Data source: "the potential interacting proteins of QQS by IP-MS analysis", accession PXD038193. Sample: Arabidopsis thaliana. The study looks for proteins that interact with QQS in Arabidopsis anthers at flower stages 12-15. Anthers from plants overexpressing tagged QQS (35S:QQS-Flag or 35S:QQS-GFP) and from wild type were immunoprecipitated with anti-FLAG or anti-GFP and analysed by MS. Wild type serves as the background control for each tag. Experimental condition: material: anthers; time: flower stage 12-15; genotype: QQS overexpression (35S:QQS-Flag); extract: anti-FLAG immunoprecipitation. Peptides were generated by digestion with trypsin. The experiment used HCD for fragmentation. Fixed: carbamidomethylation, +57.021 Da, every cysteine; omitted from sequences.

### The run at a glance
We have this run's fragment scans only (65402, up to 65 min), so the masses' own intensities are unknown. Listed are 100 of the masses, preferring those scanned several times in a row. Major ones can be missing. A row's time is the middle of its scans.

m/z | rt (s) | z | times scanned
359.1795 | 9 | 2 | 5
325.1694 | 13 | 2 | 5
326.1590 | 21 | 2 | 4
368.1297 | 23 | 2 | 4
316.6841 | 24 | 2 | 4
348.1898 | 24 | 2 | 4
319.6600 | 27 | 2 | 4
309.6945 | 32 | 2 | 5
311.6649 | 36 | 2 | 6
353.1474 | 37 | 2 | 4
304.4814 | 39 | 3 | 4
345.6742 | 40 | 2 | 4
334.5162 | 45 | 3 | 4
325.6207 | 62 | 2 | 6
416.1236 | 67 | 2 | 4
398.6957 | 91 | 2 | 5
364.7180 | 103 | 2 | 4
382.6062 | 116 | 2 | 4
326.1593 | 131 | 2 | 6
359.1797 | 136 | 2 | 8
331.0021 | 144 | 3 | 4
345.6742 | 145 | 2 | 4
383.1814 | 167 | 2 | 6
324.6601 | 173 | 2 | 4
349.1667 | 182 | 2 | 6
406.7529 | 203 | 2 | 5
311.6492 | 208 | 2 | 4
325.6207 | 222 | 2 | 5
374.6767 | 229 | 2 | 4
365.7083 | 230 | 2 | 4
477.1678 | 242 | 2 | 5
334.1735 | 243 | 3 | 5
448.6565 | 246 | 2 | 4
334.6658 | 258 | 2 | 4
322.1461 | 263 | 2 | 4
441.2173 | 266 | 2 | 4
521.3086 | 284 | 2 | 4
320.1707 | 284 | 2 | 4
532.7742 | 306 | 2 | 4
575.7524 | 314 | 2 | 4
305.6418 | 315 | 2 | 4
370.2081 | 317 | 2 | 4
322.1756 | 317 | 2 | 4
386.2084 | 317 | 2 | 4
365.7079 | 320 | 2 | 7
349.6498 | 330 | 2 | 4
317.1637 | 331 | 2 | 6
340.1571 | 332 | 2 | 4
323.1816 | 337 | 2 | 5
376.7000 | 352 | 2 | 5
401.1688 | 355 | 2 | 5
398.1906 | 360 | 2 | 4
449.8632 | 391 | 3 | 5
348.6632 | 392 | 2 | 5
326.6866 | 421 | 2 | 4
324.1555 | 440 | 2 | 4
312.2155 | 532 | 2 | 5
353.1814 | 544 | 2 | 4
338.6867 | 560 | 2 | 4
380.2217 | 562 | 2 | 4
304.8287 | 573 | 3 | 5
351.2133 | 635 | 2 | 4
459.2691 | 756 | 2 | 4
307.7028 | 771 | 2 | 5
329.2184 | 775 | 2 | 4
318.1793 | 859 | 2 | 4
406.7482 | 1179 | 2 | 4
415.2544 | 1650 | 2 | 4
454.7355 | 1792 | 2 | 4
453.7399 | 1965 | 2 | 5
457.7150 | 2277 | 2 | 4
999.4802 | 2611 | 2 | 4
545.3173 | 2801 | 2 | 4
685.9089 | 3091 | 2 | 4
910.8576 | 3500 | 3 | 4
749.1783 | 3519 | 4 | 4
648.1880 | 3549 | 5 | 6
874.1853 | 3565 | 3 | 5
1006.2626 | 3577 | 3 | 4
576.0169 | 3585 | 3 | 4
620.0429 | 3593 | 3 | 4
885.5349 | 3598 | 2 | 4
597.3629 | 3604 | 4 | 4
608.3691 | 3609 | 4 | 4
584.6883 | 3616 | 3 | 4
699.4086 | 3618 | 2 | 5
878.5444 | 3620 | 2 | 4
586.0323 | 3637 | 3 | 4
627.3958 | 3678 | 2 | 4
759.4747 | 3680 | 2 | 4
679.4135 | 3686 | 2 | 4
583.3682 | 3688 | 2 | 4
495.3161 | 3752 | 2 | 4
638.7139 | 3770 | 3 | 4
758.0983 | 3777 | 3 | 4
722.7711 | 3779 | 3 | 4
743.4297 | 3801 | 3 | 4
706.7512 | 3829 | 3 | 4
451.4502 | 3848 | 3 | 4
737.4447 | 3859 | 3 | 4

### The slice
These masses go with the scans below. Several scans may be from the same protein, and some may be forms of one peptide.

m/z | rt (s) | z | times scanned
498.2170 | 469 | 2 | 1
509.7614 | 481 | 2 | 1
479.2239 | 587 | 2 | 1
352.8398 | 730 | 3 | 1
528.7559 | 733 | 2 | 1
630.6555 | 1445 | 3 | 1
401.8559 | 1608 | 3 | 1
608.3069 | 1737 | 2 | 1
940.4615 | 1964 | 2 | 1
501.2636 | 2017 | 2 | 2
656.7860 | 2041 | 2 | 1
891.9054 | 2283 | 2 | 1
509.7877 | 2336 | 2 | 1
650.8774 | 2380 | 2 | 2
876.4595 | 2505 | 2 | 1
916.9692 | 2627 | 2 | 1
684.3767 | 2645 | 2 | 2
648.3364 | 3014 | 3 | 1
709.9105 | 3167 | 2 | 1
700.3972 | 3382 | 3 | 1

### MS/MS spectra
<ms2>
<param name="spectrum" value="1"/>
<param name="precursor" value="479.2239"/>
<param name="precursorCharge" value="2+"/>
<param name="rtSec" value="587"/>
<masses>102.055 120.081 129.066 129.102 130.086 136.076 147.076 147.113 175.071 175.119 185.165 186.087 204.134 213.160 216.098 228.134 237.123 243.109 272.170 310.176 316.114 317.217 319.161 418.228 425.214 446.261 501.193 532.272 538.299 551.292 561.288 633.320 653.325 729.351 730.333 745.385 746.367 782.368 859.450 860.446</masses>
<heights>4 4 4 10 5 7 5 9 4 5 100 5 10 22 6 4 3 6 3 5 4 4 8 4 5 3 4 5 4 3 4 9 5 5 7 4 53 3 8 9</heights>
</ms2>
Peak labels: 136.076 is imm. Y, 425.214 is y3, 653.325 is y5, 147.076 is a2, 175.119 is y1, 102.055 is imm. E, 175.071 is b2, 538.299 is y4, 782.368 is y6
Assignment: SSEDIYSR selected as M+1 [0.85] or something else [0.15]

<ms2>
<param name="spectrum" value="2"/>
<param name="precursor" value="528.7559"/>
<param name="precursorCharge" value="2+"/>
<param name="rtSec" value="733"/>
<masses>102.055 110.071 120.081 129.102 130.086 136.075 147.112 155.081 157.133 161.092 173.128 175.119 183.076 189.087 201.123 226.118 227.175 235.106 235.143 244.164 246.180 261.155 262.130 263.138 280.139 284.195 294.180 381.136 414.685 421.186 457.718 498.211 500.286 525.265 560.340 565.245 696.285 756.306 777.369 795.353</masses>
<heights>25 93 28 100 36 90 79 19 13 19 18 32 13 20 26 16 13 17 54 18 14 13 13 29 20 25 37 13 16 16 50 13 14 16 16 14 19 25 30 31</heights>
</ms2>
Peak labels: 129.102 is y1-18, 110.071 is imm. H, 147.112 is y1, 457.718 is y7^2, 130.086 is y1-17, 777.369 is y6, 280.139 is b3, 421.186 is y3, 261.155 is y2, 262.130 is b3-18
Assignment: AAHGWLCNK [0.99]

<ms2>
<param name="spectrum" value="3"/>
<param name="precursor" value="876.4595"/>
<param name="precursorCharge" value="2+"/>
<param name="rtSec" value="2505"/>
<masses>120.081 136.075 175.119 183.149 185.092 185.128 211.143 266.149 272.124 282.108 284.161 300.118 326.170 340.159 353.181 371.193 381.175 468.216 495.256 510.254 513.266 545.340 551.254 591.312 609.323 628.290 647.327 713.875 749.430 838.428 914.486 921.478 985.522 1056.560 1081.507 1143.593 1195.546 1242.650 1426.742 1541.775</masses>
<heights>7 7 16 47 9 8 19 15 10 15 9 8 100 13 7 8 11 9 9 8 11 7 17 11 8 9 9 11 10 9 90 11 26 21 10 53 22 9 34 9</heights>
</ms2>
Peak labels: 326.170 is b3, 914.486 is y8, 1143.593 is y11, 183.149 is a2, 1426.742 is y14, 985.522 is y9, 1056.560 is y10, 211.143 is b2, 175.119 is y1, 282.108 is internal-DPS-18, 266.149 is internal-PSV-18, 591.312 is b6-18, 513.266 is internal-PSVSAA, 713.875 is y14^2, 284.161 is internal-PSV, 838.428 is b9, 1541.775 is y15, 185.092 is internal-PS, 1242.650 is y12, 647.327 is y5, 371.193 is internal-PSVS, 300.118 is internal-DPS, 510.254 is b5, 609.323 is b6, 185.128 is internal-LA
Assignment: PIDPSVSAAPGLAQLCR [0.99]

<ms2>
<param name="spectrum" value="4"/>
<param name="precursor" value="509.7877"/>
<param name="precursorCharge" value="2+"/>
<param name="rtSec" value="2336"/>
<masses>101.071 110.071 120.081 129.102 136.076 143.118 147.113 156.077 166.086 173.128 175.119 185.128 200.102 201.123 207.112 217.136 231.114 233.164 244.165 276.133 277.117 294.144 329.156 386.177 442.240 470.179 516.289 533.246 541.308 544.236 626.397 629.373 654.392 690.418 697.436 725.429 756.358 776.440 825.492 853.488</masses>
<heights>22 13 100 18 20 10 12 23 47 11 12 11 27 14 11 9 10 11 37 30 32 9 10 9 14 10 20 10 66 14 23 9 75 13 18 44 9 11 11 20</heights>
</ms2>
Peak labels: 120.081 is imm. F, 654.392 is b6, 541.308 is b5, 166.086 is y1, 725.429 is b7, 277.117 is y2-17, 276.133 is y2-18, 200.102 is internal-AQ, 626.397 is a6, 101.071 is imm. Q, 853.488 is b8, 697.436 is a7, 442.240 is b4, 690.418 is y6, 825.492 is a8, 185.128 is internal-LA, 329.156 is b3, 294.144 is y2
Assignment: RGDIVLAQF [0.99]

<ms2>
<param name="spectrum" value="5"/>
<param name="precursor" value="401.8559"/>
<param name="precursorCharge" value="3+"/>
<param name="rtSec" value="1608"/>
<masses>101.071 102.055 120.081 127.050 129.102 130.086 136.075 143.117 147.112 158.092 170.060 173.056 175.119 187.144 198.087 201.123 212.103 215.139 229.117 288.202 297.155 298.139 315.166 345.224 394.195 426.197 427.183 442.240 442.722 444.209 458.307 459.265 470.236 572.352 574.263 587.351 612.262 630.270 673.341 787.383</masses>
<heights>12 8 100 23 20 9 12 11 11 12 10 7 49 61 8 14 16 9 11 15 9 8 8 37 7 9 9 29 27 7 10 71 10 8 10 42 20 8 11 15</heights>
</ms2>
Peak labels: 120.081 is imm. F, 175.119 is y1, 442.722 is y7^2, 787.383 is y6, 158.092 is y1-17, 673.341 is y5, 426.197 is internal-PNVD, 394.195 is y6^2, 173.056 is b2
Assignment: GDFPNVDHFR [0.99]

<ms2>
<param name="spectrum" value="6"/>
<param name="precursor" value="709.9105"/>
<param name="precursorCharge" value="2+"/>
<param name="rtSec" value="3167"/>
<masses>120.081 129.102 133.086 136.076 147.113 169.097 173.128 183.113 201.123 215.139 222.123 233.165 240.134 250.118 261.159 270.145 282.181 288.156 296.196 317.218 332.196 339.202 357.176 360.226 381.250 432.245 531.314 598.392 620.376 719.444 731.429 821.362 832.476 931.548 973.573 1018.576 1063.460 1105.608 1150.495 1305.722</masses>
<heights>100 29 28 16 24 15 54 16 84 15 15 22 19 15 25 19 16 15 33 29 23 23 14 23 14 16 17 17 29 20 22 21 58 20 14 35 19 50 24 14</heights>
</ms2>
Peak labels: 201.123 is b2, 832.476 is y8, 173.128 is a2, 1105.608 is y11, 1018.576 is y10, 296.196 is b3-18, 317.218 is y3, 129.102 is y1-18, 147.113 is y1, 731.429 is y7, 931.548 is y9, 270.145 is internal-SLS-18, 531.314 is y5, 183.113 is b2-18, 432.245 is y4, 288.156 is internal-SLS, 1305.722 is y13
Assignment: ISLSSVTSIVDGLK [0.99]

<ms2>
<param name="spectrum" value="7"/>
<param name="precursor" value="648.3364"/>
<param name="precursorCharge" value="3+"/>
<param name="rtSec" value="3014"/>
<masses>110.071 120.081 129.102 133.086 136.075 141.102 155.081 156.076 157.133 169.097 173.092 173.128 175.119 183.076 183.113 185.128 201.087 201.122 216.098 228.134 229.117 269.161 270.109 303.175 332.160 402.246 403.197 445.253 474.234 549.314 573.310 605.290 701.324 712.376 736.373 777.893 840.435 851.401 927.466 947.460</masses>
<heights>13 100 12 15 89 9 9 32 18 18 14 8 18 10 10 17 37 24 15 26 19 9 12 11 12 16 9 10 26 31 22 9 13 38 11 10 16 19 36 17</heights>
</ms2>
Peak labels: 120.081 is imm. F, 136.075 is imm. Y, 712.376 is y5, 927.466 is y7, 549.314 is y4, 228.134 is internal-VQ, 201.122 is internal-SI, 175.119 is y1, 157.133 is a2, 169.097 is internal-AP, 185.128 is b2, 402.246 is y3, 840.435 is y6, 216.098 is internal-SQ, 173.092 is internal-AT, 332.160 is internal-PAY, 303.175 is y2, 183.113 is internal-SI-18, 155.081 is internal-AT-18, 403.197 is internal-APAY, 141.102 is internal-AP-28, 173.128 is internal-SI-28
Assignment: LAPAYATAGSISQYFVQR [0.90]

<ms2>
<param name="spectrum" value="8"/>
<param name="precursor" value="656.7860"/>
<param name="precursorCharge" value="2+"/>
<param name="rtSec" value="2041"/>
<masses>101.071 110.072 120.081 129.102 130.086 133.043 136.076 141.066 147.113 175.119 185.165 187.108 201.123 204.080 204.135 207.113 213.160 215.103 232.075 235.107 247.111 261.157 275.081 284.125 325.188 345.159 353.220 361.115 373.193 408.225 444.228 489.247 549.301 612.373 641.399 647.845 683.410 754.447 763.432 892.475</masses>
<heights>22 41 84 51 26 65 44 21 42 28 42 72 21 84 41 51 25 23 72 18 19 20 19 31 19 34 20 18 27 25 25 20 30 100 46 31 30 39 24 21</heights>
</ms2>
Peak labels: 204.080 is a2, 120.081 is imm. F, 232.075 is b2, 133.043 is a1, 129.102 is y1-18, 147.113 is y1, 130.086 is y1-17, 408.225 is y3, 261.157 is y2, 361.115 is b3
Assignment: CAEGSWDVFNK [0.99]
Apparently also in the isolation window: VICAIAAPPALSK, charge 2, m/z 655.88; its peaks: 213.160 is b2, 373.193 is b3, 444.228 is b4, 612.373 is y6, 683.410 is y7, 754.447 is y8

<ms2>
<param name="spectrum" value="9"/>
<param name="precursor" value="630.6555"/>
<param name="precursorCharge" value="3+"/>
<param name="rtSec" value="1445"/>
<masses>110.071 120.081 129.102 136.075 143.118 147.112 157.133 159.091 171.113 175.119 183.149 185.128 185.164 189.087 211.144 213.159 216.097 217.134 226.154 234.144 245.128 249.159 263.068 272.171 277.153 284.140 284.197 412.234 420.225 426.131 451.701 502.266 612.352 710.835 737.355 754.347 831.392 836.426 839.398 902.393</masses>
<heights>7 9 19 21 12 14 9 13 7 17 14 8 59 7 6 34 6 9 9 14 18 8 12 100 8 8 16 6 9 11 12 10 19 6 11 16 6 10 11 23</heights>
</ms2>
Peak labels: 185.164 is a2, 213.159 is b2, 136.075 is imm. Y, 129.102 is y1-18, 754.347 is y14^2, 284.197 is b3, 234.144 is y2, 147.112 is y1, 159.091 is imm. W, 839.398 is y16^2, 420.225 is y3, 110.071 is imm. H, 710.835 is y13^2
Assignment: VIAVSGSGQQHGSVYWSK [0.90]

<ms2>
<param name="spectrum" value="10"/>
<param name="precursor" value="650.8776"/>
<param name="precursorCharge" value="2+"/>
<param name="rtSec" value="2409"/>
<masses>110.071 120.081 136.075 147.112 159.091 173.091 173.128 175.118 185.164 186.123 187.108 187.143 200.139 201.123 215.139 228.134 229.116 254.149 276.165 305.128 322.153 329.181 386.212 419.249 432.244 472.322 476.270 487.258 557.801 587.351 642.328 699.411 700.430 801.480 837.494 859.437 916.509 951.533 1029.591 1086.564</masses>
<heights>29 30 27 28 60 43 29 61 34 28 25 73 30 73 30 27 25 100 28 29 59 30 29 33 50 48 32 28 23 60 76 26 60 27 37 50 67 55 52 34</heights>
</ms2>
Peak labels: 254.149 is b3-18, 916.509 is y8, 1029.591 is y9, 173.091 is b2, 147.112 is y1, 801.480 is y7
Assignment: ATVLDSNLNIIK [0.90]
Apparently also in the isolation window: WYNHIDALLR, charge 2, m/z 650.84; its peaks: 175.118 is y1, 472.322 is y4, 587.351 is y5, 700.430 is y6, 837.494 is y7, 951.533 is y8

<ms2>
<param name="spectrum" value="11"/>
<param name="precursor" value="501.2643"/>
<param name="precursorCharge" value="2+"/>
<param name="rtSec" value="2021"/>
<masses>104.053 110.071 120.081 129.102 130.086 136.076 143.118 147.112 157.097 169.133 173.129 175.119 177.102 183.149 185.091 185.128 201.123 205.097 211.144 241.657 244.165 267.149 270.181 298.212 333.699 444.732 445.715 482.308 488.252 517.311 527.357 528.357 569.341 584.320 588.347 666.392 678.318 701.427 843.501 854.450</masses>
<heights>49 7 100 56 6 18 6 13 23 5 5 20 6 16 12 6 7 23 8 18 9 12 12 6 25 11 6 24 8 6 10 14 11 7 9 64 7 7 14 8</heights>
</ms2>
Peak labels: 120.081 is imm. F, 666.392 is y6, 104.053 is imm. M, 333.699 is y6^2, 482.308 is y4, 205.097 is b2, 157.097 is internal-PS-28, 175.119 is y1, 241.657 is y4^2, 183.149 is internal-PL-28, 185.091 is internal-PS, 569.341 is y5, 854.450 is y8, 211.144 is internal-PL, 177.102 is a2
Assignment: FGMPSPPLR [0.99]

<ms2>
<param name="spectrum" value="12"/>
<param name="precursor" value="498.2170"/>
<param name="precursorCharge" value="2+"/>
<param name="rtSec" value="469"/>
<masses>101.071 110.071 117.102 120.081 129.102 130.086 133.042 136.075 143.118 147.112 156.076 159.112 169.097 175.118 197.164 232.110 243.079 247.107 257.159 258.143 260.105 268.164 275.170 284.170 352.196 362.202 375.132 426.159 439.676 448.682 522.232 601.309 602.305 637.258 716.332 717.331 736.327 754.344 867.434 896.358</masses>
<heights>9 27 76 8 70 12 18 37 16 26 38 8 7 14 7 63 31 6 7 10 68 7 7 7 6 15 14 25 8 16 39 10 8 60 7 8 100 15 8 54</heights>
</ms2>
Peak labels: 736.327 is y6, 129.102 is y1-18, 260.105 is b2, 232.110 is a2, 637.258 is y5, 896.358 is y7, 522.232 is y4, 147.112 is y1, 133.042 is imm. C(cam), 448.682 is y7^2, 362.202 is y3, 375.132 is internal-CVD, 130.086 is y1-17, 258.143 is y2-17, 101.071 is imm. Q, 439.676 is y7-18^2, 275.170 is y2, 257.159 is y2-18
Assignment: VCVDCSQK [0.99]

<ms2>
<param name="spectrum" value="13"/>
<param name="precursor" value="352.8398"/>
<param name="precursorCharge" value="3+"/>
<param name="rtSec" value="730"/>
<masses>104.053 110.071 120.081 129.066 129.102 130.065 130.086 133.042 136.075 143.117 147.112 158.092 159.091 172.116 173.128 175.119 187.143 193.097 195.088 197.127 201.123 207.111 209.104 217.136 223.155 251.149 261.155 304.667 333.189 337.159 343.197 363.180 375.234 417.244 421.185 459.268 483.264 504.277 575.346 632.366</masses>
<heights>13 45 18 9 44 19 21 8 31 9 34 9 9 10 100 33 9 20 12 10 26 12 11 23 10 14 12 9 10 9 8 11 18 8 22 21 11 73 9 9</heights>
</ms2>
The same neutral mass as scan 2, in a different charge state and at about the same time. The peaks in common include that scan's y1, y2 and y3.
Peak labels: 110.071 is imm. H, 129.102 is y1-18, 147.112 is y1, 421.185 is y3, 130.086 is y1-17, 261.155 is y2, 159.091 is imm. W, 337.159 is b4, 133.042 is imm. C(cam)
Assignment: AAHGWLCNK [0.99]

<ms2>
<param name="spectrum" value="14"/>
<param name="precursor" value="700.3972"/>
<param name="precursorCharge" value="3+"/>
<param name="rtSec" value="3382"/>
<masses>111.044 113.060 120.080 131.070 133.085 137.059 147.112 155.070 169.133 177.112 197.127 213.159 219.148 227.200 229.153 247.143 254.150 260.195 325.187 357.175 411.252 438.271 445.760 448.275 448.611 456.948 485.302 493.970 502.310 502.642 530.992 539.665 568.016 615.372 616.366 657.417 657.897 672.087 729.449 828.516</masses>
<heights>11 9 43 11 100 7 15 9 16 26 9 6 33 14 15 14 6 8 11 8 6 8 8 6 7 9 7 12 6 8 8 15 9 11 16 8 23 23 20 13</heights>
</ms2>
Peak labels: 120.080 is imm. F, 219.148 is a2, 729.449 is y6, 616.366 is y5, 147.112 is y1, 247.143 is b2, 828.516 is y7, 325.187 is internal-PVGA, 438.271 is internal-PVGAI, 260.195 is y2, 357.175 is internal-LDQ, 254.150 is internal-PVG
Assignment: VFPVGAIEATGTQVLDQILK [0.90]

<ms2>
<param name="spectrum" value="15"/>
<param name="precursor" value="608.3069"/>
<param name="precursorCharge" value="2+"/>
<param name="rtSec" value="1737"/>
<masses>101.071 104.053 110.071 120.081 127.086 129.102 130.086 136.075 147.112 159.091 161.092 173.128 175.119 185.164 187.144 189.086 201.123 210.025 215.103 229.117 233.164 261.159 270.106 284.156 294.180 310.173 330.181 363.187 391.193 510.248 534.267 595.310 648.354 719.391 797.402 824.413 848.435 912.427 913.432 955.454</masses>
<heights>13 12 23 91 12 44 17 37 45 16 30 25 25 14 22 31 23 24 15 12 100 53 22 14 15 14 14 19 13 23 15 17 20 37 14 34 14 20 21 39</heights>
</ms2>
Peak labels: 233.164 is a2, 120.081 is imm. F, 261.159 is b2, 147.112 is y1, 129.102 is y1-18, 955.454 is y8, 136.075 is imm. Y, 824.413 is y7, 201.123 is internal-EV-28, 595.310 is y5, 130.086 is y1-17, 310.173 is y2, 101.071 is imm. Q, 229.117 is internal-EV, 104.053 is imm. M
Assignment: LFMTQGEVYK [0.99]

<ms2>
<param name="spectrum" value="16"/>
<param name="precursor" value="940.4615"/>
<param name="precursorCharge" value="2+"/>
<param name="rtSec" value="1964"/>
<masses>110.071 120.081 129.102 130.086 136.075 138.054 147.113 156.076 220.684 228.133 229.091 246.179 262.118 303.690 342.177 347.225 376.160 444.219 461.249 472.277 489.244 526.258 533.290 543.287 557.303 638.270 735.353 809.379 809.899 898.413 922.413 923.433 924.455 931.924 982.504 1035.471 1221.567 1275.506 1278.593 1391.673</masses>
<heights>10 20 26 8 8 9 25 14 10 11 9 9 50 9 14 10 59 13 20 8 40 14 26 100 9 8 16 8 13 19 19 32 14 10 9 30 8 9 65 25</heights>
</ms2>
Peak labels: 1278.593 is y12, 376.160 is b3, 262.118 is b2, 489.244 is b4, 1035.471 is y9, 533.290 is y5, 129.102 is y1-18, 1391.673 is y13, 147.113 is y1, 461.249 is a4, 120.081 is imm. F, 898.413 is y8, 735.353 is y7, 342.177 is internal-NNL, 809.899 is y15^2, 228.133 is internal-NL, 347.225 is y3, 110.071 is imm. H, 229.091 is internal-NN, 246.179 is y2, 982.504 is b9, 130.086 is y1-17, 136.075 is imm. Y, 1221.567 is y11
Assignment: FNNLIGSVHYSDGETVK [0.99]

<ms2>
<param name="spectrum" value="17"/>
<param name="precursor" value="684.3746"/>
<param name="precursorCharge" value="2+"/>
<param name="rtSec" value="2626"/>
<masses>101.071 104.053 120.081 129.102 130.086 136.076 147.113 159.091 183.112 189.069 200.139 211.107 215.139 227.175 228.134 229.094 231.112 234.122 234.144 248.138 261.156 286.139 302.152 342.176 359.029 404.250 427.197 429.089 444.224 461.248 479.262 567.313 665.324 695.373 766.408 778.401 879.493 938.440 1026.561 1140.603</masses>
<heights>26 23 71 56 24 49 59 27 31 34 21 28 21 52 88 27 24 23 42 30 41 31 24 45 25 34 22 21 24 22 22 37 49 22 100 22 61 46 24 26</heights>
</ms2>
Peak labels: 766.408 is y7, 228.134 is b2, 120.081 is imm. F, 879.493 is y8, 147.113 is y1, 129.102 is y1-18, 136.076 is imm. Y, 342.176 is b3, 234.144 is y2, 567.313 is y5, 404.250 is y4, 211.107 is b2-17, 229.094 is internal-NN, 1140.603 is y10, 101.071 is imm. Q, 130.086 is y1-17, 1026.561 is y9, 695.373 is y6, 200.139 is a2
Assignment: LNNFLAQYGISK [0.90]

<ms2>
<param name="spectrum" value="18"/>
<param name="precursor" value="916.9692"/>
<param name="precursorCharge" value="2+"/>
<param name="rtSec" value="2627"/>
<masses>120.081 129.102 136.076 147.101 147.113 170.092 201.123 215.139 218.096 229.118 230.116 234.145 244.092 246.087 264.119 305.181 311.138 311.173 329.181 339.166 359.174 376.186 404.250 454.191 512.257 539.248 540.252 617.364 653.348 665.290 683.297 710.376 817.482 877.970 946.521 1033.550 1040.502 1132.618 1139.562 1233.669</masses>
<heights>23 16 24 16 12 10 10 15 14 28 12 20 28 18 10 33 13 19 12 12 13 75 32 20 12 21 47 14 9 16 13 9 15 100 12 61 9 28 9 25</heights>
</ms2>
Peak labels: 1033.550 is y10, 305.181 is y3, 404.250 is y4, 244.092 is b3, 1132.618 is y11, 1233.669 is y12, 234.145 is y2, 454.191 is b5-18, 311.173 is internal-QTV-18, 129.102 is y1-18, 817.482 is y8, 617.364 is y6, 683.297 is b7-18, 946.521 is y9, 147.113 is y1, 329.181 is internal-QTV, 339.166 is b4-18
Assignment: EGGLDQTVSETVNVVASK [0.99]

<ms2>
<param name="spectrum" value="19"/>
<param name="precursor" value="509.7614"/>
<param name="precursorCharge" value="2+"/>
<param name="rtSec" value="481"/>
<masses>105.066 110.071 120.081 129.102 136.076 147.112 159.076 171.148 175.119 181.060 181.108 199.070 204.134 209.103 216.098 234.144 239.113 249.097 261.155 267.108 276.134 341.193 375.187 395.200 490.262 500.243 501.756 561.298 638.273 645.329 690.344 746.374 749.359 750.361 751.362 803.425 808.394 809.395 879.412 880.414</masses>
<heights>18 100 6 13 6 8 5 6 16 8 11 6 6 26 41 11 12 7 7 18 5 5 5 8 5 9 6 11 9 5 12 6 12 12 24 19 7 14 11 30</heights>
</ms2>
Peak labels: 216.098 is b2, 803.425 is y8, 129.102 is y1-18, 690.344 is y7, 561.298 is y6, 147.112 is y1, 261.155 is y2, 199.070 is b2-17, 490.262 is y5
Assignment: SQLEASAANK [0.99]

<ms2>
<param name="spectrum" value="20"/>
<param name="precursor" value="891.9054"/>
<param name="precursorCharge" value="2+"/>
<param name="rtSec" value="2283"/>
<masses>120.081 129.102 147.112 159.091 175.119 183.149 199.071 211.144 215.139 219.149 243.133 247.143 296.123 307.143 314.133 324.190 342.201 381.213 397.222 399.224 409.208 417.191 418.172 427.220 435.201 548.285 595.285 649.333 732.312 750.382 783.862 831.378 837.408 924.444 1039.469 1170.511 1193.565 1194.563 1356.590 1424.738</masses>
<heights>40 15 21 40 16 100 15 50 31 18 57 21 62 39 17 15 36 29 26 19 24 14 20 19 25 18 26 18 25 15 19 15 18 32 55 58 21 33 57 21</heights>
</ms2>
Peak labels: 183.149 is internal-PI-28, 296.123 is b3-18, 1170.511 is y10, 1356.590 is y11, 1039.469 is y9, 211.144 is internal-PI, 159.091 is imm. W, 307.143 is y2, 924.444 is y8, 215.139 is internal-TL, 595.285 is b5-18, 397.222 is internal-PIW, 435.201 is y3, 409.208 is b4-18, 147.112 is y1, 418.172 is y3-17, 427.220 is b4, 783.862 is y13^2, 399.224 is a4, 649.333 is y5, 837.408 is y7, 548.285 is y4, 314.133 is b3, 129.102 is y1-18, 199.071 is b2-18, 750.382 is y6, 417.191 is y3-18
Assignment: ESPIWMDSSTTLQCK [0.99]

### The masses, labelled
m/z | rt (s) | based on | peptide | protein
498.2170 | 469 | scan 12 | VCVDCSQK | AGD7
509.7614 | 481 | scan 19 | SQLEASAANK | AGD7
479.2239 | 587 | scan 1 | SSEDIYSR selected as M+1 | AGD7
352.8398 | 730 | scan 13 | AAHGWLCNK | XK2
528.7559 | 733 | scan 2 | AAHGWLCNK | XK2
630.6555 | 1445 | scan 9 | VIAVSGSGQQHGSVYWSK | XK2
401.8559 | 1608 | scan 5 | GDFPNVDHFR | EHD1
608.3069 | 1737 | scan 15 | LFMTQGEVYK | XK2
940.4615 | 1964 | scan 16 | FNNLIGSVHYSDGETVK | TSN1
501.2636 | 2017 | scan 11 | FGMPSPPLR | XK2
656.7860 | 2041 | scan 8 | CAEGSWDVFNK | XK2
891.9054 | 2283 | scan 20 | ESPIWMDSSTTLQCK | XK2
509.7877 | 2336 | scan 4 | RGDIVLAQF | TSN1
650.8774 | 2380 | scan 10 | ATVLDSNLNIIK | XK2
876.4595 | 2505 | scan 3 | PIDPSVSAAPGLAQLCR | TSN1
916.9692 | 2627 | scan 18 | EGGLDQTVSETVNVVASK | AGD7
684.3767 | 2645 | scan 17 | LNNFLAQYGISK | AGD7
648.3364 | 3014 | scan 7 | LAPAYATAGSISQYFVQR | XK2
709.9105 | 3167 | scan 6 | ISLSSVTSIVDGLK | EHD1
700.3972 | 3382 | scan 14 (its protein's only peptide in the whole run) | VFPVGAIEATGTQVLDQILK | Uncharacterized protein T32M21_40 (Q9LZ81) (rests on one peptide)

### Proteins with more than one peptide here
- Scans 1, 12, 17, 18 and 19: 5 peptides of ADP-ribosylation factor GTPase-activating protein AGD7 (AGD7, O80925). These scans cover residues 18-25, 80-91, 191-208 and 291-308 of its 456 residues.
- Scans 2, 7, 8, 9, 10, 11, 13, 15 and 20: 8 peptides of Xylulose kinase 2 (XK2, Q949W8). These scans cover residues 24-35, 92-109, 136-150, 182-191, 251-268, 354-364, 442-450 and 492-500 of its 558 residues.
- Scans 3, 4 and 16: 3 peptides of Ribonuclease TUDOR 1 (TSN1, Q8VZG7). These scans cover residues 301-317, 785-793 and 839-855 of its 991 residues.
- Scans 5 and 6: 2 peptides of EH domain-containing protein 1 (EHD1, Q94CF0). These scans cover residues 152-165 and 494-503 of its 545 residues.